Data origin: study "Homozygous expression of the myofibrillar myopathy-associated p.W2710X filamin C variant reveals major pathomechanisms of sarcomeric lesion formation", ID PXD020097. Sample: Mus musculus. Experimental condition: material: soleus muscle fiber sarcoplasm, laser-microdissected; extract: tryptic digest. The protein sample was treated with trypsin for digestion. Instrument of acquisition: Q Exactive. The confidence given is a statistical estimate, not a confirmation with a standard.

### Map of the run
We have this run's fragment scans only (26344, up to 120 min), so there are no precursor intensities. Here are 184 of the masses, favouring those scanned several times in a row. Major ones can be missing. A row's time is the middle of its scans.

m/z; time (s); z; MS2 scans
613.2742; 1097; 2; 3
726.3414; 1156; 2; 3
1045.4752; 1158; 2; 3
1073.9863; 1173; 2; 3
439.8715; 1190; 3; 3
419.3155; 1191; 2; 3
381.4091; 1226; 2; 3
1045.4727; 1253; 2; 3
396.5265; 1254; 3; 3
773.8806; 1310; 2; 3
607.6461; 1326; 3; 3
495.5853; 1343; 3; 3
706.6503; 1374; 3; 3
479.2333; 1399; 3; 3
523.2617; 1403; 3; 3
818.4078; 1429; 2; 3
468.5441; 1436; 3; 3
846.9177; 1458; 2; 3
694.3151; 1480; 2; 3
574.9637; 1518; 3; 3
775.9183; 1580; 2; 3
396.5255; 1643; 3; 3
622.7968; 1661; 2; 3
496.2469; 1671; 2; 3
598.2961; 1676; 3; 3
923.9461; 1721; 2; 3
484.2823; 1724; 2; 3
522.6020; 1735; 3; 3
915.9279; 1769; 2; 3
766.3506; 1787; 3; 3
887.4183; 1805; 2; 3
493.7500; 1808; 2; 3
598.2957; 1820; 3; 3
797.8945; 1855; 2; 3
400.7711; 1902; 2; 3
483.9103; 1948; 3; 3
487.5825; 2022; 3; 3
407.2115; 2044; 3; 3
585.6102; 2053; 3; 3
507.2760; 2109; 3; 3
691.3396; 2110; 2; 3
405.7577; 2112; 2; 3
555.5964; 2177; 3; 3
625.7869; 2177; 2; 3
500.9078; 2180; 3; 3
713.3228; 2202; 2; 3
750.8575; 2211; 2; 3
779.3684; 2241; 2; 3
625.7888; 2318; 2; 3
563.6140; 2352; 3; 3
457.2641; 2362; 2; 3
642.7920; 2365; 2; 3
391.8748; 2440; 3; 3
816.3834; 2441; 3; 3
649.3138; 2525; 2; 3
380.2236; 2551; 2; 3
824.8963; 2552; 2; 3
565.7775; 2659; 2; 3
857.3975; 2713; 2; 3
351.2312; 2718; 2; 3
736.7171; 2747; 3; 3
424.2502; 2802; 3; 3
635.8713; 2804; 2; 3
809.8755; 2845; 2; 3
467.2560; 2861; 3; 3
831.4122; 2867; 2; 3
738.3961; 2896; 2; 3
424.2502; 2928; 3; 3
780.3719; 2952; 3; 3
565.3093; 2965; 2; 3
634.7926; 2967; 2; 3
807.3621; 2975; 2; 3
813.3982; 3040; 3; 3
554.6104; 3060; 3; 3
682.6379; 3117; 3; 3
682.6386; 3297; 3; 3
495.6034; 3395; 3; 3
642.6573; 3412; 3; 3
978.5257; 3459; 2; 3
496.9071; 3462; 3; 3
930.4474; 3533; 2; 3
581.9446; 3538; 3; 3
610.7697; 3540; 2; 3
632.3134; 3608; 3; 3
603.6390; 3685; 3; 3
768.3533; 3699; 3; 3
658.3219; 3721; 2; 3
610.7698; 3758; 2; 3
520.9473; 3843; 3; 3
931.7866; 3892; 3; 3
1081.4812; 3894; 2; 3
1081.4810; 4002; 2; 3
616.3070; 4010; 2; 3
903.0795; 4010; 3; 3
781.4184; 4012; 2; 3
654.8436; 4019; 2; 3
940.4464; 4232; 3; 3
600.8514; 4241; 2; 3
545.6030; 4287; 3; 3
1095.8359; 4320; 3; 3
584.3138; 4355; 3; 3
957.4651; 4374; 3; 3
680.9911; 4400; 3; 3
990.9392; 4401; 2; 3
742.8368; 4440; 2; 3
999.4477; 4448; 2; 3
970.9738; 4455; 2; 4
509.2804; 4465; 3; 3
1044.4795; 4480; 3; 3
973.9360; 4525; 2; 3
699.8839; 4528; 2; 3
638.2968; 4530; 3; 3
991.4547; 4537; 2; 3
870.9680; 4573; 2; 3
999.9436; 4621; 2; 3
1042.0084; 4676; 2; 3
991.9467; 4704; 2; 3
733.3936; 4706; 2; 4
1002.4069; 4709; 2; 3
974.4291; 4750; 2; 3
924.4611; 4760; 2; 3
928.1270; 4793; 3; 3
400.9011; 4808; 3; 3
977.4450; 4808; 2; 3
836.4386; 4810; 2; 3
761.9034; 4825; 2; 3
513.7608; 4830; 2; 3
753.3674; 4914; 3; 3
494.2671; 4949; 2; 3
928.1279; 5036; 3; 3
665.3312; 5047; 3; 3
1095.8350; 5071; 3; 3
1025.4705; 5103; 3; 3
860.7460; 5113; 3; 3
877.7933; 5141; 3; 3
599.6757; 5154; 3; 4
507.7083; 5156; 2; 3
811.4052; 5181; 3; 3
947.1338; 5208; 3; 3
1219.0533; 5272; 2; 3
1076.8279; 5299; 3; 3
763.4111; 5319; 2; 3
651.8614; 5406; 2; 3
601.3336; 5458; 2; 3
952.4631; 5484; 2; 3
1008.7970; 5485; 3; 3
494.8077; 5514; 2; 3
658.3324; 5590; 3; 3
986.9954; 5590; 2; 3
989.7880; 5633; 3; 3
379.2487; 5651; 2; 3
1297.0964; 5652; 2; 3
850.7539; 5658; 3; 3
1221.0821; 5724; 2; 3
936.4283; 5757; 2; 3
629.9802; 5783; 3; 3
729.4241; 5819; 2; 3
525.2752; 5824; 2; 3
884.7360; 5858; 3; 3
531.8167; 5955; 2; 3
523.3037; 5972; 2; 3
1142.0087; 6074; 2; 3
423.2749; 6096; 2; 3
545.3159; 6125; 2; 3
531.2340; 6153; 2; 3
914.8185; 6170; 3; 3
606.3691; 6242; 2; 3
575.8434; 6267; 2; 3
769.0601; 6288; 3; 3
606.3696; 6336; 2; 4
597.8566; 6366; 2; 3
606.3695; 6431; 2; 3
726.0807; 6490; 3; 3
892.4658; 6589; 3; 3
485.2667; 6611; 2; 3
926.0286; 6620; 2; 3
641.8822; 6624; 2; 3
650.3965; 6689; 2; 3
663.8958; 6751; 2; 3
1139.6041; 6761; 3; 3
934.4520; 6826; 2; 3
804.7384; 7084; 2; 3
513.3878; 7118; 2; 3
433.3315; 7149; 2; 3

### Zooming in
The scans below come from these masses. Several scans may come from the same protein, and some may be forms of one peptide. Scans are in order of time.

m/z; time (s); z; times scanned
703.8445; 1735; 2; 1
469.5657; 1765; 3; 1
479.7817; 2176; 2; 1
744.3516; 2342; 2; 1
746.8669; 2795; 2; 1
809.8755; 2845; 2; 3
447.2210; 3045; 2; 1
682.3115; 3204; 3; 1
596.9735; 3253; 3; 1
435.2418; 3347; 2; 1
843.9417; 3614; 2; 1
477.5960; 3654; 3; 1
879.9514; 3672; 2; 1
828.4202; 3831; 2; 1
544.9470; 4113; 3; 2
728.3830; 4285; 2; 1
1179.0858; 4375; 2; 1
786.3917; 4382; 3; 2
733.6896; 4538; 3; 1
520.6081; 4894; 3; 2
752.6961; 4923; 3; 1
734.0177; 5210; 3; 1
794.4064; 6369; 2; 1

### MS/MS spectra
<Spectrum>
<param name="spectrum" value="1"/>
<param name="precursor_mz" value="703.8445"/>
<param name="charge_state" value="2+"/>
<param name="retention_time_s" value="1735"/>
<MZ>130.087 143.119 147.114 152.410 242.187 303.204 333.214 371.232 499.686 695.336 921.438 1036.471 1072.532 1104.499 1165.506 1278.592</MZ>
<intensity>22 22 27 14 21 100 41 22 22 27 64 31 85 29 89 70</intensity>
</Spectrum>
Fragment annotation: 147.11 is y1 +K, 303.20 is y2 +K[Formyl], 921.44 is y7, 1036.47 is y8 +D, 1165.51 is y9 +E, 1278.59 is y10 +L, 242.19 is b2 +KL, 371.23 is b3 +E, 1104.50 is b9, 130.09 is y1-NH3, 695.34 is precursor-NH3++
Candidates: {"KLEDEC[Carbamidomethyl]SELK[Formyl]K": "90%"}
Protein: Myosin-2 (Myh2, G3UW82) (or a close relative)

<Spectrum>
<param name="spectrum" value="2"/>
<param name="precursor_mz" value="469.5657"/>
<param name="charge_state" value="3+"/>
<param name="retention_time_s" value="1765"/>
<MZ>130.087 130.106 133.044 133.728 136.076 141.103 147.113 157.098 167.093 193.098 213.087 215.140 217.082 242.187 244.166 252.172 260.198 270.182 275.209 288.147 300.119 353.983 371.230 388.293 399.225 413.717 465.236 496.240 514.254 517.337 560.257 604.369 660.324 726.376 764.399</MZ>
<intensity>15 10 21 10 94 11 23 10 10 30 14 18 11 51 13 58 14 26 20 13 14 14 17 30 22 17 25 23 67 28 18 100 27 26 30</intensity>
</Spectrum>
Fragment annotation: 147.11 is y1 +K, 275.21 is y2 +K, 388.29 is y3 +L, 517.34 is y4 +E, 604.37 is y5 +S, 764.40 is y6 +C[Carbamidomethyl], 157.10 is b1 +[Formyl]-K, 270.18 is b2 +L, 399.23 is b3 +E, 514.25 is b4 +D, 130.09 is y1-NH3, 560.26 is y9-H2O++, 252.17 is b2-H2O, 496.24 is b4-H2O, 242.19 is a2, 371.23 is a3, 217.08 is internal-SE, 133.04 is immonium C(cam)
Candidates: {"[Formyl]-KLEDEC[Carbamidomethyl]SELKK": "90%"}
Protein: Myosin-2 (Myh2, G3UW82) (or a close relative)

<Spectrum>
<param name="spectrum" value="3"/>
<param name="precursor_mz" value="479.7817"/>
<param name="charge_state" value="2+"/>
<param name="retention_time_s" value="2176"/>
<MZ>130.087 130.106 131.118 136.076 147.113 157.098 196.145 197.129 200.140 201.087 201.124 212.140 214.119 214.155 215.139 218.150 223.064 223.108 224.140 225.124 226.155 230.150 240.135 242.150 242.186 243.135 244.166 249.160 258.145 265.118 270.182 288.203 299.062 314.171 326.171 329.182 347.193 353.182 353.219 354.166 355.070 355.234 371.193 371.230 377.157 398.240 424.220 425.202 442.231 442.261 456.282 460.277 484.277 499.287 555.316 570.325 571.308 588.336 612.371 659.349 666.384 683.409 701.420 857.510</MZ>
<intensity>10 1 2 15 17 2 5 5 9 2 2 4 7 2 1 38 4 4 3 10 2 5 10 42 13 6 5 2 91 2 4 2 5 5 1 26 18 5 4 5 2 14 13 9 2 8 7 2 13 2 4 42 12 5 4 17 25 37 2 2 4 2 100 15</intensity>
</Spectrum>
Fragment annotation: 147.11 is y1 +K, 218.15 is y2 +A, 347.19 is y3 +E, 460.28 is y4 +L, 588.34 is y5 +Q, 701.42 is y6 +I, 857.51 is y7 +K[Formyl], 258.15 is b2 +TK[Formyl], 371.23 is b3 +I, 499.29 is b4 +Q, 612.37 is b5 +L, 130.09 is y1-NH3, 200.14 is y2-H2O, 201.12 is y2-NH3, 329.18 is y3-H2O, 570.33 is y5-H2O, 571.31 is y5-NH3, 683.41 is y6-H2O, 240.14 is b2-H2O, 353.22 is b3-H2O, 230.15 is a2, 201.09 is internal-EA, 214.16 is internal-IQ-CO, 215.14 is internal-LE-CO, 225.12 is internal-LE-H2O, 242.15 is internal-IQ, 242.19 is internal-K[Formyl]I-CO, 243.14 is internal-LE, 270.18 is internal-K[Formyl]I, 314.17 is internal-LEA, 353.18 is internal-QLE-H2O, 355.23 is internal-IQL, 371.19 is internal-QLE, 398.24 is internal-K[Formyl]IQ, 442.23 is internal-QLEA, 484.28 is internal-IQLE
Candidates: {"TK[Formyl]IQLEAK": "90%"}
Protein: Myosin-2 (Myh2, G3UW82) (or a close relative)

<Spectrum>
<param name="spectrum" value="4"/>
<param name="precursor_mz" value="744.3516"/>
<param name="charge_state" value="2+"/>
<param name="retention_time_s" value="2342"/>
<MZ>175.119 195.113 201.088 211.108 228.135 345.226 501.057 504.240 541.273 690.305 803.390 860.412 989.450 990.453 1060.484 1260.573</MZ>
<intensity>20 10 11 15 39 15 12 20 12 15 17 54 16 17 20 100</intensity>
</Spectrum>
Fragment annotation: 175.12 is y1 +R, 504.24 is y4 +AEE, 690.31 is y6 +AD, 803.39 is y7 +L, 860.41 is y8 +G, 989.45 is y9 +E, 1060.48 is y10 +A, 1260.57 is y12 +AE, 228.14 is b2 +VQ, 211.11 is b2-NH3, 201.09 is internal-AE, 990.45 is y9 13C
Candidates: {"VQAEAEGLADAEER": "99%"}
Protein: Myosin-2 (Myh2, G3UW82)

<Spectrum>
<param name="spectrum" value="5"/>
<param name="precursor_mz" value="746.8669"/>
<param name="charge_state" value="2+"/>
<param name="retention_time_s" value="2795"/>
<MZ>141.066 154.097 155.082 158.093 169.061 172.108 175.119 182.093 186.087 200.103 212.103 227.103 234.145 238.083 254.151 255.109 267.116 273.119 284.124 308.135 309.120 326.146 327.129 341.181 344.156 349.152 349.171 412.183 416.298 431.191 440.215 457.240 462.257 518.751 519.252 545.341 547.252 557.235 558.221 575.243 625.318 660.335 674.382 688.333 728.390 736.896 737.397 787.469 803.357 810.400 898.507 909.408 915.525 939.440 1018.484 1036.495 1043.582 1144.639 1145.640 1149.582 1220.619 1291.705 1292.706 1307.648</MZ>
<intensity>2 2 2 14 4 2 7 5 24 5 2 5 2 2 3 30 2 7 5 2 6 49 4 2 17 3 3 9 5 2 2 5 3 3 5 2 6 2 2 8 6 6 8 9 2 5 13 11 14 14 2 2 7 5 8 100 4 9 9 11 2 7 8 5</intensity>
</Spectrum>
Fragment annotation: 234.15 is y2 +SK, 349.17 is y3 +D, 462.26 is y4 +I, 625.32 is y5 +Y, 810.40 is y7 +GQ, 939.44 is y8 +E, 1036.50 is y9 +P, 518.75 is y9++, 1149.58 is y10 +I, 1220.62 is y11 +A, 1307.65 is y12 +S, 186.09 is b2 +NA, 273.12 is b3 +S, 344.16 is b4 +A, 457.24 is b5 +I, 1018.48 is y9-H2O, 169.06 is b2-NH3, 255.11 is b3-H2O, 326.15 is b4-H2O, 327.13 is b4-NH3, 440.22 is b5-NH3, 158.09 is a2, 227.10 is internal-PE, 284.12 is internal-PEG, 349.15 is internal-GQY, 412.18 is internal-PEGQ, 575.24 is internal-PEGQY, 688.33 is internal-PEGQYI
Candidates: {"NASAIPEGQYIDSK": "99%"}
Protein: Myosin-2 (Myh2, G3UW82)

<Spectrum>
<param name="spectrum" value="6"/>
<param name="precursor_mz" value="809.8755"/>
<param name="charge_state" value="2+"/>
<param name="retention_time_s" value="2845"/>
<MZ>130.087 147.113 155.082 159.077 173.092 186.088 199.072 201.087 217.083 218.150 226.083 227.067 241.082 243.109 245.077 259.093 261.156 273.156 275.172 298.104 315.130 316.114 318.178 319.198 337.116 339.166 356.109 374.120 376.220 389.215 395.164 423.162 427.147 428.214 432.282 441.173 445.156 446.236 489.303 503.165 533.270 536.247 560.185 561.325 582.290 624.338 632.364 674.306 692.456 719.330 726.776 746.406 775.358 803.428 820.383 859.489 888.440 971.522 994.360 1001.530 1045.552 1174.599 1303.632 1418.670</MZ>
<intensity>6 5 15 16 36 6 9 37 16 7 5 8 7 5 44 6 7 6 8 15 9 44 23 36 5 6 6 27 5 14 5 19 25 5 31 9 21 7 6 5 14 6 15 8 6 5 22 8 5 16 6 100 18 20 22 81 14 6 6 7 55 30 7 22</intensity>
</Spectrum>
Fragment annotation: 147.11 is y1 +K, 218.15 is y2 +A, 319.20 is y3 +T, 432.28 is y4 +L, 561.33 is y5 +E, 632.36 is y6 +A, 746.41 is y7 +N, 859.49 is y8 +I, 1045.55 is y9 +E[Carbamidomethyl], 1174.60 is y10 +E, 1303.63 is y11 +E, 1418.67 is y12 +D, 201.09 is b2 +AE, 316.11 is b3 +D, 445.16 is b4 +E, 130.09 is y1-NH3, 298.10 is b3-H2O, 427.15 is b4-H2O, 173.09 is a2, 186.09 is internal-NA, 217.08 is internal-ED-CO, 227.07 is internal-ED-H2O, 241.08 is internal-EE-H2O, 245.08 is internal-ED, 259.09 is internal-EE, 315.13 is internal-NAE, 356.11 is internal-EDE-H2O, 374.12 is internal-EDE, 428.21 is internal-INAE, 503.17 is internal-EDEE, 560.19 is internal-DEEE[Carbamidomethyl]
Candidates: {"AEDEEE[Carbamidomethyl]INAELTAK": "90%"}
Protein: Myosin-2 (Myh2, G3UW82) (or a close relative)

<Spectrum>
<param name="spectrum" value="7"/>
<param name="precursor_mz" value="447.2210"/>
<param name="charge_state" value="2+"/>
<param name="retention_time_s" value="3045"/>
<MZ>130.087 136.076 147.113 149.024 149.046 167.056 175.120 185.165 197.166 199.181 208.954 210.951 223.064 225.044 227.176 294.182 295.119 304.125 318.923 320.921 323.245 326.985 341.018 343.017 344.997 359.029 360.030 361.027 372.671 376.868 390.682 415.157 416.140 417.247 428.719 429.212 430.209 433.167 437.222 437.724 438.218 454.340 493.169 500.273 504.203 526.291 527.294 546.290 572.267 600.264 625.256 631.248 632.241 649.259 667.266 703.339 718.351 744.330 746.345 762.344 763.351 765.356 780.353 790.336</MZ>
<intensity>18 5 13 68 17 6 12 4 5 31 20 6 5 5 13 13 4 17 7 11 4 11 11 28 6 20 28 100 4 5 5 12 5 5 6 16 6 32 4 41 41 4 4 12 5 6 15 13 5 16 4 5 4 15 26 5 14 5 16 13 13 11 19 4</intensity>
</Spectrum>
Fragment annotation: 147.11 is y1 +K, 294.18 is y2 +F, 433.17 is y3 +D[Cation:Al], 504.20 is y4 +A, 667.27 is y5 +Y, 780.35 is y6 +L, 390.68 is y6++, 227.18 is b2 +IL, 600.26 is b5 +YAD[Cation:Al], 130.09 is y1-NH3, 415.16 is y3-H2O, 416.14 is y3-NH3, 649.26 is y5-H2O, 762.34 is y6-H2O, 199.18 is a2, 572.27 is a5, 438.22 is precursor-H2O++, 136.08 is immonium Y
Candidates: {"ILYADFK with an aluminium ion in place of three protons (+23.958 Da) (unlocalised)": "90%"}
Protein: Myosin-2 (Myh2, G3UW82) (or a close relative)

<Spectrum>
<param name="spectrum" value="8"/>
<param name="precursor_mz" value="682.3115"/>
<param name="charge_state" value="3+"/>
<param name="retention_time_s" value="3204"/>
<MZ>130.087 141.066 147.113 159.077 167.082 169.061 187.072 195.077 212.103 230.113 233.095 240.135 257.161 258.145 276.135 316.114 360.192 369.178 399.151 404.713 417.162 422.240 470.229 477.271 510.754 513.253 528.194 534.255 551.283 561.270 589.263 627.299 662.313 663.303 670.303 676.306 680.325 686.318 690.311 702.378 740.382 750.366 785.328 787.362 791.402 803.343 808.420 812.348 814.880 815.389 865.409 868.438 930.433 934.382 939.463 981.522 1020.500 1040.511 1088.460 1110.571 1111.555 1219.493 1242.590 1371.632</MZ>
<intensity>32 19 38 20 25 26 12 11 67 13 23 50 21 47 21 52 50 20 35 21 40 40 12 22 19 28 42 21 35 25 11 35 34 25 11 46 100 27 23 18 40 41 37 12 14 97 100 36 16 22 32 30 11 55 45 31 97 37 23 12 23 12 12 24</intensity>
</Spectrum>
Fragment annotation: 147.11 is y1 +K, 422.24 is y3 +FQ, 551.28 is y4 +E, 680.33 is y5 +E, 808.42 is y6 +K, 404.71 is y6++, 939.46 is y7 +M, 470.23 is y7++, 1040.51 is y8 +T, 1111.56 is y9 +A, 1242.59 is y10 +M, 1371.63 is y11 +E, 686.32 is y11++, 750.37 is y12++ +K, 814.88 is y13++ +E, 865.41 is y14++ +T, 187.07 is b2 +[Formyl]-SA, 316.11 is b3 +E, 417.16 is b4 +T, 803.34 is b7 +EKE, 934.38 is b8 +M, 812.35 is b14++, 130.09 is y1-NH3, 257.16 is y2-H2O, 258.15 is y2-NH3, 534.26 is y4-NH3, 662.31 is y5-H2O, 663.30 is y5-NH3, 791.40 is y6-NH3, 169.06 is b2-H2O, 399.15 is b4-H2O, 528.19 is b5-H2O, 785.33 is b7-H2O, 1088.46 is b10-H2O, 1219.49 is b11-H2O, 159.08 is a2, 676.31 is precursor-H2O+++, 233.10 is internal-TM, 276.14 is internal-FQ, 815.39 is y13++ 13C
Candidates: {"[Formyl]-SAETEKEMATMKEEFQK": "85%"}
Protein: Myosin-2 (Myh2, G3UW82) (or a close relative)

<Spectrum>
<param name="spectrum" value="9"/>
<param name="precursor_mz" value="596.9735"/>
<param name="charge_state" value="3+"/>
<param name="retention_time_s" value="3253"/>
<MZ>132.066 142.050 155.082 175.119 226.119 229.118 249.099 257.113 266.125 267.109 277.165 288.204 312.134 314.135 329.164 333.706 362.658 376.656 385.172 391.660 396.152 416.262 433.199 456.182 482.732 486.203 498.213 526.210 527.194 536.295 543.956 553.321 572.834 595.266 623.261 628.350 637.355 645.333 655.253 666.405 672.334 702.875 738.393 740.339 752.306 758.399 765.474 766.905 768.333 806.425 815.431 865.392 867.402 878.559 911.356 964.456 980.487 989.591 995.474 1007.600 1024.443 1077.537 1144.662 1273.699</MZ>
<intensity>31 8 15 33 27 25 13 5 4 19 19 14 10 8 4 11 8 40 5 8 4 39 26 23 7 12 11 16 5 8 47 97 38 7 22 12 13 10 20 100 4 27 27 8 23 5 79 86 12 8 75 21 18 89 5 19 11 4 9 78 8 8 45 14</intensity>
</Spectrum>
Fragment annotation: 175.12 is y1 +R, 288.20 is y2 +L, 416.26 is y3 +Q, 553.32 is y4 +H, 277.17 is y4++, 666.41 is y5 +L, 333.71 is y5++, 765.47 is y6 +V, 878.56 is y7 +L, 1007.60 is y8 +E, 1144.66 is y9 +H, 572.83 is y9++, 1273.70 is y10 +E, 637.36 is y10++, 702.88 is y11++ +M, 738.39 is y12++ +A, 766.91 is y13++ +G, 257.11 is b2 +[Acetyl]-TP[Oxidation], 314.14 is b3 +G, 385.17 is b4 +A, 391.66 is b7++ +MEH, 911.36 is b8 +E, 456.18 is b8++, 1024.44 is b9 +L, 536.30 is y4-NH3, 989.59 is y8-H2O, 628.35 is y10-H2O++, 758.40 is y13-NH3++, 229.12 is a2, 249.10 is internal-EH-H2O, 266.13 is internal-HQ, 267.11 is internal-EH, 396.15 is internal-EHE, 527.19 is internal-MEHE
Candidates: {"[Acetyl]-TP[Oxidation]GAMEHELVLHQLR": "90%"}
Protein: Myosin-2 (Myh2, G3UW82) (or a close relative)

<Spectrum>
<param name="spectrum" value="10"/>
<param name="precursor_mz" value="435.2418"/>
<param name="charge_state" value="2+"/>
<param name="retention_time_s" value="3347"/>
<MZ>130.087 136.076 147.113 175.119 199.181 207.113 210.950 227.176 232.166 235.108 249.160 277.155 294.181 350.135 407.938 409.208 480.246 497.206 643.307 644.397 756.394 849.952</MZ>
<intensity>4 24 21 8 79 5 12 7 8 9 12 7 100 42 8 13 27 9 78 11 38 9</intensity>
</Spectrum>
Compared with scan 7, the neutral mass is about 23.96 Da lighter. The peaks in common include that scan's b2, y1 and y2. Moved by the same mass: that scan's y3 to 409.21, y4 to 480.25, y5 to 643.31, y6 to 756.39.
Fragment annotation: 147.11 is y1 +K, 294.18 is y2 +F, 409.21 is y3 +D, 480.25 is y4 +A, 643.31 is y5 +Y, 756.39 is y6 +L, 227.18 is b2 +IL, 130.09 is y1-NH3, 277.16 is y2-NH3, 199.18 is a2, 207.11 is internal-YA-CO, 235.11 is internal-YA, 350.14 is internal-YAD, 497.21 is internal-YADF, 136.08 is immonium Y
Candidates: {"ILYADFK": "99%"}
Protein: Myosin-2 (Myh2, G3UW82) (or a close relative)

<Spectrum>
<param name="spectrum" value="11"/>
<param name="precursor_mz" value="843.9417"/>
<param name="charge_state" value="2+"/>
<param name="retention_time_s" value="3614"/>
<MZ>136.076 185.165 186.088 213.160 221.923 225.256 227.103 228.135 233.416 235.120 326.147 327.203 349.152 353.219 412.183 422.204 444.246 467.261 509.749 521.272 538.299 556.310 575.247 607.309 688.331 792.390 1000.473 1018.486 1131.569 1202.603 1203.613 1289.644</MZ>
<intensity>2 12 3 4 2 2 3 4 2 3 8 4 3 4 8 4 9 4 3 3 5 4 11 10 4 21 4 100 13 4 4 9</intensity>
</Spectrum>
Fragment annotation: 444.25 is y4, 607.31 is y5 +Y, 792.39 is y7 +GQ, 1018.49 is y9 +PE, 509.75 is y9++, 1131.57 is y10 +I, 1202.60 is y11 +A, 1289.64 is y12 +S, 213.16 is b2 +VL, 327.20 is b3 +N, 556.31 is b6 +ASA, 1000.47 is y9-H2O, 467.26 is b5-H2O, 538.30 is b6-H2O, 185.17 is a2, 186.09 is internal-NA, 227.10 is internal-PE, 228.14 is internal-LN, 349.15 is internal-GQY, 412.18 is internal-PEGQ, 575.25 is internal-PEGQY, 688.33 is internal-PEGQYI, 136.08 is immonium Y, 1203.61 is y11 13C
Candidates: {"VLNASAIPEGQYID[Dehydrated]SK": "75%", "VLNASAIPEGQYIDS[Dehydrated]K": "10%"}
Protein: Myosin-2 (Myh2, G3UW82)

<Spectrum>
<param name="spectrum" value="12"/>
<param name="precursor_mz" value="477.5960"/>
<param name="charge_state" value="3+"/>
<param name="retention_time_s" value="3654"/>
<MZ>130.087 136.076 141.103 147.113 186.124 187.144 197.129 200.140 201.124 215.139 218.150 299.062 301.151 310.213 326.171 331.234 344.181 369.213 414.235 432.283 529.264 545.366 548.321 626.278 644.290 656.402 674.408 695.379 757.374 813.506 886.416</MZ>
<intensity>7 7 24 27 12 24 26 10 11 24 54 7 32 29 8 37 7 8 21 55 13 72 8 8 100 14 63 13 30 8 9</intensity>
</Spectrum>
Fragment annotation: 147.11 is y1 +K, 218.15 is y2 +A, 331.23 is y3 +L, 432.28 is y4 +T, 545.37 is y5 +L, 674.41 is y6 +E, 186.12 is b1 +[Carbamidomethyl]-K, 301.15 is b2 +D, 414.24 is b3 +I, 529.26 is b4 +D, 644.29 is b5 +D, 757.37 is b6 +L, 886.42 is b7 +E, 130.09 is y1-NH3, 200.14 is y2-H2O, 201.12 is y2-NH3, 656.40 is y6-H2O, 626.28 is b5-H2O, 187.14 is internal-LT-CO, 197.13 is internal-LT-H2O, 215.14 is internal-LT, 326.17 is internal-ELT-H2O, 344.18 is internal-ELT
Candidates: {"[Carbamidomethyl]-KDIDDLELTLAK": "85%"}
Protein: Myosin-2 (Myh2, G3UW82) (or a close relative)

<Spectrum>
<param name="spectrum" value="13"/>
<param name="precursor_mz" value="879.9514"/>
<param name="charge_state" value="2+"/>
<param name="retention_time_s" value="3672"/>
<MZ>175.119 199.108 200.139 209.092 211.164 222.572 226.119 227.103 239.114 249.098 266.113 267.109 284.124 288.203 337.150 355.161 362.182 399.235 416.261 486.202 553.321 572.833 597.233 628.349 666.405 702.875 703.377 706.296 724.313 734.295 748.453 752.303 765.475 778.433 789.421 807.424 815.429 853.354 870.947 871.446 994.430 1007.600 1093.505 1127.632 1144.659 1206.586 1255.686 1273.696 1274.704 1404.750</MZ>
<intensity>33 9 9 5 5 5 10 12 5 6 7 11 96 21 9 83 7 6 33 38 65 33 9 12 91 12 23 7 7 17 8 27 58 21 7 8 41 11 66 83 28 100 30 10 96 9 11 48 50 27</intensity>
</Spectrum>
Compared with scan 9, this peptide measures about 30.01 Da lighter. The peaks in common include scan 9's y4, y5, y6, y8, y9, y9++, y10 and y11++. Moved by the same mass: that scan's b2 to 227.10, b3 to 284.12, b4 to 355.16, b9 to 994.43.
Fragment annotation: 175.12 is y1 +R, 288.20 is y2 +L, 416.26 is y3 +Q, 553.32 is y4 +H, 666.41 is y5 +L, 765.48 is y6 +V, 1007.60 is y8 +EL, 1144.66 is y9 +H, 572.83 is y9++, 1273.70 is y10 +E, 1404.75 is y11 +M, 702.88 is y11++, 815.43 is y14++ +PGA, 227.10 is b2 +[Formyl]-TP, 284.12 is b3 +G, 355.16 is b4 +A, 486.20 is b5 +M, 752.30 is b7 +EH, 994.43 is b9 +EL, 1093.51 is b10 +V, 1206.59 is b11 +L, 399.24 is y3-NH3, 748.45 is y6-NH3, 1127.63 is y9-NH3, 1255.69 is y10-H2O, 628.35 is y10-H2O++, 209.09 is b2-H2O, 266.11 is b3-H2O, 337.15 is b4-H2O, 597.23 is b6-H2O, 734.30 is b7-H2O, 199.11 is a2, 724.31 is a7, 870.95 is precursor-H2O++, 871.45 is precursor-NH3++, 226.12 is internal-PGA, 239.11 is internal-EH-CO, 249.10 is internal-EH-H2O, 267.11 is internal-EH, 1274.70 is y10 13C
Candidates: {"[Formyl]-TPGAMEHELVLHQLR": "85%"}
Protein: Myosin-2 (Myh2, G3UW82) (or a close relative)

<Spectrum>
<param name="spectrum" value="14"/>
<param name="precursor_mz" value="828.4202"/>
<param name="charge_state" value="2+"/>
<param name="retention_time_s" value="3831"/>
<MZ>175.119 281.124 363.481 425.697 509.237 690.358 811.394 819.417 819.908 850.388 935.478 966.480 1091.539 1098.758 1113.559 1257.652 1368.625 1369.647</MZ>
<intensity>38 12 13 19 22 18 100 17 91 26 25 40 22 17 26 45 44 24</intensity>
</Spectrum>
Fragment annotation: 175.12 is y1 +R, 966.48 is y7, 1113.56 is y8 +F, 690.36 is b5, 850.39 is b6 +C[Carbamidomethyl], 425.70 is b6++, 1091.54 is b8 +IQ, 1368.63 is b10 +YN, 819.42 is precursor-H2O++, 819.91 is precursor-NH3++
Candidates: {"[Carbamidomethyl]-RESIFC[Carbamidomethyl]IQYNIR": "60%", "RE[Carbamidomethyl]SIFC[Carbamidomethyl]IQYNIR": "5%"}
Protein: Myosin-2 (Myh2, G3UW82) (or a close relative), if the peptide is right

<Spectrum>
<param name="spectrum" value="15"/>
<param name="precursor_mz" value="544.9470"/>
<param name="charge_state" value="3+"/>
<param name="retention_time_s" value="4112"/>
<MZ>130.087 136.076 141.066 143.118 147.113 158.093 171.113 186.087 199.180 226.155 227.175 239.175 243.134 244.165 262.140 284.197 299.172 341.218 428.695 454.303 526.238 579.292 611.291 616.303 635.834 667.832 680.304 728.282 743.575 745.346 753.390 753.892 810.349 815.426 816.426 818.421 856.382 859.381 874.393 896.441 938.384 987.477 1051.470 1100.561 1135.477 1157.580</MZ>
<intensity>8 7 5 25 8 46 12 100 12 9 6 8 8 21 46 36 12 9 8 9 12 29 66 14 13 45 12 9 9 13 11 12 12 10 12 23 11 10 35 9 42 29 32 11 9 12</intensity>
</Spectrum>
Fragment annotation: 147.11 is y1 +K, 262.14 is y2 +D, 680.30 is y5 +M[Oxidation]RD, 938.38 is y7 +EE, 1051.47 is y8 +L, 526.24 is y8++, 611.29 is y10++ +GL, 667.83 is y11++ +L, 186.09 is b2 +[Carbamidomethyl]-AG, 299.17 is b3 +L, 1100.56 is b10, 130.09 is y1-NH3, 616.30 is y5-CH4SO, 745.35 is y6-CH4SO, 874.39 is y7-CH4SO, 987.48 is y8-CH4SO, 1157.58 is y10-CH4SO, 579.29 is y10-CH4SO++, 635.83 is y11-CH4SO++, 158.09 is a2, 143.12 is internal-GL-CO, 171.11 is internal-GL, 199.18 is internal-LL-CO, 227.18 is internal-LL, 243.13 is internal-LE, 284.20 is internal-GLL, 341.22 is internal-GLLG
Candidates: {"[Carbamidomethyl]-AGLLGLLEEM[Oxidation]RDDK": "70%"}
Protein: Myosin-2 (Myh2, G3UW82) (or a close relative), if the peptide is right

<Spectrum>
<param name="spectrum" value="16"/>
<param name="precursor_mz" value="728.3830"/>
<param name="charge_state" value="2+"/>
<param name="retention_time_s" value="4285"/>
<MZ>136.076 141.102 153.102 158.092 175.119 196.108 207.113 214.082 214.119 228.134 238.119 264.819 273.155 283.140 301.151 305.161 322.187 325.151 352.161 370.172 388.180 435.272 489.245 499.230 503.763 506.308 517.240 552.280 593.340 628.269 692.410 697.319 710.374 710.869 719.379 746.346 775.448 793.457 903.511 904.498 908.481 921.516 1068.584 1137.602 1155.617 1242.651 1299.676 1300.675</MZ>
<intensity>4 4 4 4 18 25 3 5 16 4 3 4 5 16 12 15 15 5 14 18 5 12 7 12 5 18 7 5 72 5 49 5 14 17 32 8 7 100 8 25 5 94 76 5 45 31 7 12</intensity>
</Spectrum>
Fragment annotation: 175.12 is y1 +R, 322.19 is y2 +F, 435.27 is y3 +L, 506.31 is y4 +A, 593.34 is y5 +S, 692.41 is y6 +V, 793.46 is y7 +T, 921.52 is y8 +Q, 1068.58 is y9 +F, 1155.62 is y10 +S, 1242.65 is y11 +S, 1299.68 is y12 +G, 214.12 is b2 +K[Formyl]G, 301.15 is b3 +S, 388.18 is b4 +S, 158.09 is y1-NH3, 305.16 is y2-NH3, 775.45 is y7-H2O, 903.51 is y8-H2O, 1137.60 is y10-H2O, 196.11 is b2-H2O, 283.14 is b3-H2O, 370.17 is b4-H2O, 517.24 is b5-H2O, 746.35 is b7-H2O, 273.16 is a3, 719.38 is precursor-H2O++
Candidates: {"K[Formyl]GSSFQTVSALFR": "90%"}
Protein: Myosin-2 (Myh2, G3UW82) (or a close relative)

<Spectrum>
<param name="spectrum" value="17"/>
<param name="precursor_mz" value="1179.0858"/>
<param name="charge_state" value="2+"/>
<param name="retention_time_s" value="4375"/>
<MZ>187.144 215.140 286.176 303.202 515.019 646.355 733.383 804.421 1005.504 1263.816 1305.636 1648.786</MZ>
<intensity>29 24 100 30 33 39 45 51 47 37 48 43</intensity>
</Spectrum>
Fragment annotation: 303.20 is y2 +K[Formyl]K, 646.36 is y7, 733.38 is y8 +S, 804.42 is y9 +A, 1305.64 is y14, 1648.79 is y18, 215.14 is b2 +TL, 286.18 is b3 +A, 187.14 is a2
Candidates: {"TLAYLFSGAQTAEAEASSGGAAK[Formyl]K": "35%"}
Protein: Myosin-2 (Myh2, G3UW82), if the peptide is right

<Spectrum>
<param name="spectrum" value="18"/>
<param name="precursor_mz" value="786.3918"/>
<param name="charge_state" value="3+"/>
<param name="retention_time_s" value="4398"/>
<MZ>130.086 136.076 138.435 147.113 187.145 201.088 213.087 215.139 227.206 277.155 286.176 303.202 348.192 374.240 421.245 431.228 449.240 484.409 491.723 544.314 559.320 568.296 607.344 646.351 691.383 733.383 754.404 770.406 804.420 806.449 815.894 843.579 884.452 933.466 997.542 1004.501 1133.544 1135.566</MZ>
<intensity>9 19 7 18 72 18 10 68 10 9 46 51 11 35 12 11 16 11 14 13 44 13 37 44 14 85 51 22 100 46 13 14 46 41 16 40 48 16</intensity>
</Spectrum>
Fragment annotation: 147.11 is y1 +K, 303.20 is y2 +K[Formyl], 374.24 is y3 +A, 559.32 is y6 +GGA, 646.35 is y7 +S, 733.38 is y8 +S, 804.42 is y9 +A, 933.47 is y10 +E, 1004.50 is y11 +A, 1133.54 is y12 +E, 215.14 is b2 +TL, 286.18 is b3 +A, 449.24 is b4 +Y, 130.09 is y1-NH3, 815.89 is y18-H2O++, 431.23 is b4-H2O, 544.31 is b5-H2O, 691.38 is b6-H2O, 187.15 is a2, 421.25 is a4, 201.09 is internal-AE, 277.16 is internal-YL, 348.19 is internal-LAY, 136.08 is immonium Y
Candidates: {"TLAYLFSGAQTAEAEASSGGAAK[Formyl]K": "90%"}
Protein: Myosin-2 (Myh2, G3UW82)

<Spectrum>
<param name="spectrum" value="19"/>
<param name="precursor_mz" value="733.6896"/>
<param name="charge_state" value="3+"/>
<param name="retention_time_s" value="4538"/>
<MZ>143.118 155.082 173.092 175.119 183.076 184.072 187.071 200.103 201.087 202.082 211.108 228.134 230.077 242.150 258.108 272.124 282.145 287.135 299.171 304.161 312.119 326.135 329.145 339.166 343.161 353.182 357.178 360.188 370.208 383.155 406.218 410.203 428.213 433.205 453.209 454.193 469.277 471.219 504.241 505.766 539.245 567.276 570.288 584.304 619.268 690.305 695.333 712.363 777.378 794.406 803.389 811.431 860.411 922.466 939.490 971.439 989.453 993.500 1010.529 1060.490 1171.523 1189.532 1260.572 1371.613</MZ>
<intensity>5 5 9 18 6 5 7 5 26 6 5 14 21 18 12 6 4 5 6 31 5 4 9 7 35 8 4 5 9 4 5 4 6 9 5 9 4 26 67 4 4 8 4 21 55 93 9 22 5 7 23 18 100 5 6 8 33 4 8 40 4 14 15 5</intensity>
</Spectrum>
Compared with scan 4, this peptide measures about 711.36 Da heavier. Shared peaks include that scan's y1, y4, y6, y7, y8, y9, y10 and y12. Moved by the same mass: that scan's b2 to 939.49 (b8 here).
Fragment annotation: 175.12 is y1 +R, 304.16 is y2 +E, 433.21 is y3 +E, 504.24 is y4 +A, 619.27 is y5 +D, 690.31 is y6 +A, 803.39 is y7 +L, 860.41 is y8 +G, 989.45 is y9 +E, 1060.49 is y10 +A, 1189.53 is y11 +E, 1260.57 is y12 +A, 230.08 is b2 +ND, 343.16 is b3 +L, 471.22 is b4 +Q, 584.30 is b5 +L, 712.36 is b6 +Q, 811.43 is b7 +V, 939.49 is b8 +Q, 1010.53 is b9 +A, 287.14 is y2-NH3, 971.44 is y9-H2O, 1171.52 is y11-H2O, 1371.61 is y13-NH3, 326.14 is b3-NH3, 453.21 is b4-H2O, 454.19 is b4-NH3, 567.28 is b5-NH3, 695.33 is b6-NH3, 794.41 is b7-NH3, 922.47 is b8-NH3, 993.50 is b9-NH3, 202.08 is a2, 173.09 is internal-AE-CO, 183.08 is internal-AE-H2O, 187.07 is internal-EG, 200.10 is internal-QA, 201.09 is internal-AE, 228.13 is internal-QV, 242.15 is internal-LQ, 258.11 is internal-AEG, 272.12 is internal-AEA, 299.17 is internal-VQA, 329.15 is internal-QAE, 357.18 is internal-DLQ, 370.21 is internal-QLQ, 428.21 is internal-VQAE, 469.28 is internal-QLQV
Candidates: {"NDLQLQVQAEAEGLADAEER": "99%"}
Protein: Myosin-2 (Myh2, G3UW82)

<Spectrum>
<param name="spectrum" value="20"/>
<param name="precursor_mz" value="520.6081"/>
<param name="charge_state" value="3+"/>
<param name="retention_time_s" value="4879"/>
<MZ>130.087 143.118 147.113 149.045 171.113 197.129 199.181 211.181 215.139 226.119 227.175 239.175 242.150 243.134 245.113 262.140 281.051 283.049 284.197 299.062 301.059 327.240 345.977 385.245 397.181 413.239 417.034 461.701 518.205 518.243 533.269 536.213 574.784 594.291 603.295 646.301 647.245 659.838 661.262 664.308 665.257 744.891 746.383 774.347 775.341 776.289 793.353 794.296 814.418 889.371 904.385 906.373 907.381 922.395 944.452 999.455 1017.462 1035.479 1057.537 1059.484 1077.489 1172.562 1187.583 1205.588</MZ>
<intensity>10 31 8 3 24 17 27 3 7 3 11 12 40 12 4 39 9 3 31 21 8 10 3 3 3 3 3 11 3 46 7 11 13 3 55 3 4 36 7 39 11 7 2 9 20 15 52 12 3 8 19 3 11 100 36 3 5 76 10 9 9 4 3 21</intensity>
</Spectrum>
Fragment annotation: 147.11 is y1 +K, 262.14 is y2 +D, 533.27 is y4 +RD, 664.31 is y5 +M, 793.35 is y6 +E, 397.18 is y6++, 922.40 is y7 +E, 461.70 is y7++, 1035.48 is y8 +L, 518.24 is y8++, 574.78 is y9++ +L, 1205.59 is y10 +G, 603.30 is y10++, 659.84 is y11++ +L, 744.89 is y13++ +GL, 242.15 is b3 +AGL, 130.09 is y1-NH3, 245.11 is y2-NH3, 646.30 is y5-H2O, 775.34 is y6-H2O, 904.39 is y7-H2O, 1017.46 is y8-H2O, 1187.58 is y10-H2O, 594.29 is y10-H2O++, 143.12 is internal-GL-CO, 171.11 is internal-GL, 199.18 is internal-LL-CO, 215.14 is internal-LE-CO, 227.18 is internal-LL, 243.13 is internal-LE, 284.20 is internal-GLL, 413.24 is internal-GLLE, 518.21 is internal-MRDD
Candidates: {"AGLLGLLEEMRDDK": "99%"}
Protein: Myosin-2 (Myh2, G3UW82) (or a close relative)

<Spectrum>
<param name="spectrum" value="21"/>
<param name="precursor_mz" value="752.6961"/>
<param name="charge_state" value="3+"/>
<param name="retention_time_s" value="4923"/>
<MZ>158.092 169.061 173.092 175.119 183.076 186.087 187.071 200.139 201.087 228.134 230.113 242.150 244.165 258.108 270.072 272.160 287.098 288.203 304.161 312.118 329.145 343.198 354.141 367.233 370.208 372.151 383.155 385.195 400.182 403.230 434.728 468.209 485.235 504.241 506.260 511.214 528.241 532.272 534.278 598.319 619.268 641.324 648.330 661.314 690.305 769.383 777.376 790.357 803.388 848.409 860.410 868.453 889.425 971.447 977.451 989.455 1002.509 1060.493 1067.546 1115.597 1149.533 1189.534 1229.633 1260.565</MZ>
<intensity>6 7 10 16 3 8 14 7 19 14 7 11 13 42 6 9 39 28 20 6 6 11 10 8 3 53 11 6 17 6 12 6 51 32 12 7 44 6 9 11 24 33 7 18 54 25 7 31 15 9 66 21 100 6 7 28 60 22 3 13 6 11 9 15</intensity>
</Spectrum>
Compared with scan 19, the neutral mass is about 57.02 Da heavier. Shared peaks include that scan's y5, y6, y7, y8, y9, y10, y11 and y12. Moved by the same mass: scan 19's b2 to 287.10, b3 to 400.18, b4 to 528.24, b5 to 641.32, b6 to 769.38.
Fragment annotation: 175.12 is y1 +R, 304.16 is y2 +E, 504.24 is y4 +AE, 619.27 is y5 +D, 690.31 is y6 +A, 803.39 is y7 +L, 860.41 is y8 +G, 989.46 is y9 +E, 1060.49 is y10 +A, 1189.53 is y11 +E, 1260.57 is y12 +A, 287.10 is b2 +[Carbamidomethyl]-ND, 400.18 is b3 +L, 528.24 is b4 +Q, 641.32 is b5 +L, 769.38 is b6 +Q, 868.45 is b7 +V, 1067.55 is b9 +QA, 158.09 is y1-NH3, 971.45 is y9-H2O, 270.07 is b2-NH3, 383.16 is b3-NH3, 511.21 is b4-NH3, 169.06 is internal-EG-H2O, 173.09 is internal-AE-CO, 183.08 is internal-AE-H2O, 187.07 is internal-EG, 200.14 is internal-QV-CO, 201.09 is internal-AE, 228.13 is internal-QV, 242.15 is internal-LQ, 258.11 is internal-AEG, 329.15 is internal-QAE, 370.21 is internal-QLQ
Candidates: {"[Carbamidomethyl]-NDLQLQVQAEAEGLADAEER": "55%", "ND[Carbamidomethyl]LQLQVQAEAEGLADAEER": "10%"}
Protein: Myosin-2 (Myh2, G3UW82), if the peptide is right

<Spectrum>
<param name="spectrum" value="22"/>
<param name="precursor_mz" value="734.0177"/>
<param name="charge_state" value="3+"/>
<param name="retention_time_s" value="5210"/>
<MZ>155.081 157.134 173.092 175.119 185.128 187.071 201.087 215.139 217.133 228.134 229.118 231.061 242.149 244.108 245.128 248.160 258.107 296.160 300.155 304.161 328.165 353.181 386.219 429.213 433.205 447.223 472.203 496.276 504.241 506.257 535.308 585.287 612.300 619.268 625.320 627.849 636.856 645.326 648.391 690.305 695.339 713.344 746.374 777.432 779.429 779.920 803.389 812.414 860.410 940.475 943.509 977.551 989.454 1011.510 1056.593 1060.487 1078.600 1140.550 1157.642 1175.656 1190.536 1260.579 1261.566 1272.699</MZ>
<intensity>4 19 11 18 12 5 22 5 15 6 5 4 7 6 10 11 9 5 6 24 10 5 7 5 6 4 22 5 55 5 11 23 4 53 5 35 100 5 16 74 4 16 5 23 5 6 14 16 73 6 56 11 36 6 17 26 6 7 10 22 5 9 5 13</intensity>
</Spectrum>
Relative to scan 19, this peptide measures about 0.98 Da heavier. Shared peaks include scan 19's y4, y5, y6, y7, y8, y9, y10 and y12. Moved by the same mass: scan 19's b2 to 231.06, b4 to 472.20, b5 to 585.29, b6 to 713.34, b7 to 812.41.
Fragment annotation: 175.12 is y1 +R, 304.16 is y2 +E, 433.21 is y3 +E, 504.24 is y4 +A, 619.27 is y5 +D, 690.31 is y6 +A, 803.39 is y7 +L, 860.41 is y8 +G, 989.45 is y9 +E, 1060.49 is y10 +A, 1260.58 is y12 +AE, 231.06 is b2 +N[Deamidated]D, 472.20 is b4 +LQ, 585.29 is b5 +L, 713.34 is b6 +Q, 812.41 is b7 +V, 940.48 is b8 +Q, 1011.51 is b9 +A, 1140.55 is b10 +E, 244.11 is y4-NH3++, 695.34 is b6-H2O, 157.13 is internal-LA-CO, 173.09 is internal-AE-CO, 185.13 is internal-LA, 187.07 is internal-EG, 201.09 is internal-AE, 228.13 is internal-QV, 229.12 is internal-DL, 242.15 is internal-LQ, 258.11 is internal-AEG, 300.16 is internal-EGL
Candidates: {"N[Deamidated]DLQLQVQAEAEGLADAEER": "98%"}
Protein: Myosin-2 (Myh2, G3UW82)

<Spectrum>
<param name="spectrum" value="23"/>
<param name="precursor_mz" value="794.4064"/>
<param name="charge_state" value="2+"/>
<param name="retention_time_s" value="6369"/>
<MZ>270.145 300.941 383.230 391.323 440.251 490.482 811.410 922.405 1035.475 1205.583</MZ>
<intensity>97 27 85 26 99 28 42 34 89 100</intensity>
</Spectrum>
Fragment annotation: 1035.48 is y8, 1205.58 is y10 +GL, 270.15 is b3 +[Formyl]-AGL, 383.23 is b4 +L, 440.25 is b5 +G
Candidates: {"[Formyl]-AGLLGLLEEMRDDK": "40%"}
Protein: Myosin-2 (Myh2, G3UW82) (or a close relative), if the peptide is right

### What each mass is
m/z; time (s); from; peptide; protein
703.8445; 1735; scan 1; KLEDEC[Carbamidomethyl]SELK[Formyl]K; Myh2 (or a close relative)
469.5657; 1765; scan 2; [Formyl]-KLEDEC[Carbamidomethyl]SELKK; Myh2 (or a close relative)
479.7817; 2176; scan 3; TK[Formyl]IQLEAK; Myh2 (or a close relative)
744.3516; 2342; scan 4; VQAEAEGLADAEER; Myh2
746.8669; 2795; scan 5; NASAIPEGQYIDSK; Myh2
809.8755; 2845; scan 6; AEDEEE[Carbamidomethyl]INAELTAK; Myh2 (or a close relative)
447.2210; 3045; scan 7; ILYADFK plus an aluminium ion in place of three protons (+23.958 Da), site not determined; Myh2 (or a close relative)
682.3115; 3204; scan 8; [Formyl]-SAETEKEMATMKEEFQK; Myh2 (or a close relative)
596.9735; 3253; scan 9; [Acetyl]-TP[Oxidation]GAMEHELVLHQLR; Myh2 (or a close relative)
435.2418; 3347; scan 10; ILYADFK; Myh2 (or a close relative)
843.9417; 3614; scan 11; VLNASAIPEGQYID[Dehydrated]SK (site uncertain); Myh2
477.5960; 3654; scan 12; [Carbamidomethyl]-KDIDDLELTLAK; Myh2 (or a close relative)
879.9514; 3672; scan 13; [Formyl]-TPGAMEHELVLHQLR; Myh2 (or a close relative)
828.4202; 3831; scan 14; [Carbamidomethyl]-RESIFC[Carbamidomethyl]IQYNIR (uncertain); Myh2 (or a close relative), if the peptide is right
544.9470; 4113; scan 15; [Carbamidomethyl]-AGLLGLLEEM[Oxidation]RDDK (uncertain); Myh2 (or a close relative), if the peptide is right
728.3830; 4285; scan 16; K[Formyl]GSSFQTVSALFR; Myh2 (or a close relative)
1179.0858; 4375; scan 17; TLAYLFSGAQTAEAEASSGGAAK[Formyl]K (only a guess); Myh2, if the peptide is right
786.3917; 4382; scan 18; TLAYLFSGAQTAEAEASSGGAAK[Formyl]K; Myh2
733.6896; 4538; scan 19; NDLQLQVQAEAEGLADAEER; Myh2
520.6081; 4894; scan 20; AGLLGLLEEMRDDK; Myh2 (or a close relative)
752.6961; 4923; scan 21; [Carbamidomethyl]-NDLQLQVQAEAEGLADAEER (uncertain); Myh2, if the peptide is right
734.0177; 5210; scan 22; N[Deamidated]DLQLQVQAEAEGLADAEER; Myh2
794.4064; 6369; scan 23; [Formyl]-AGLLGLLEEMRDDK (only a guess); Myh2 (or a close relative), if the peptide is right

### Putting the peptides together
- Scans 1, 2, 3, 4, 5, 6, 7, 8, 9, 10, 11, 12, 13, 16, 18, 19, 20 and 22: 14 peptides of Myosin-2 (Myh2, G3UW82). These scans cover residues 619-642, 647-659, 687-701, 720-726, 731-746, 774-787, 849-865, 892-911, 918-925, 933-946 and 949-970 of its 1942 residues. 9 of the peptides could also come from a close relative. Scans 14, 15, 17, 21 and 23 may belong here too.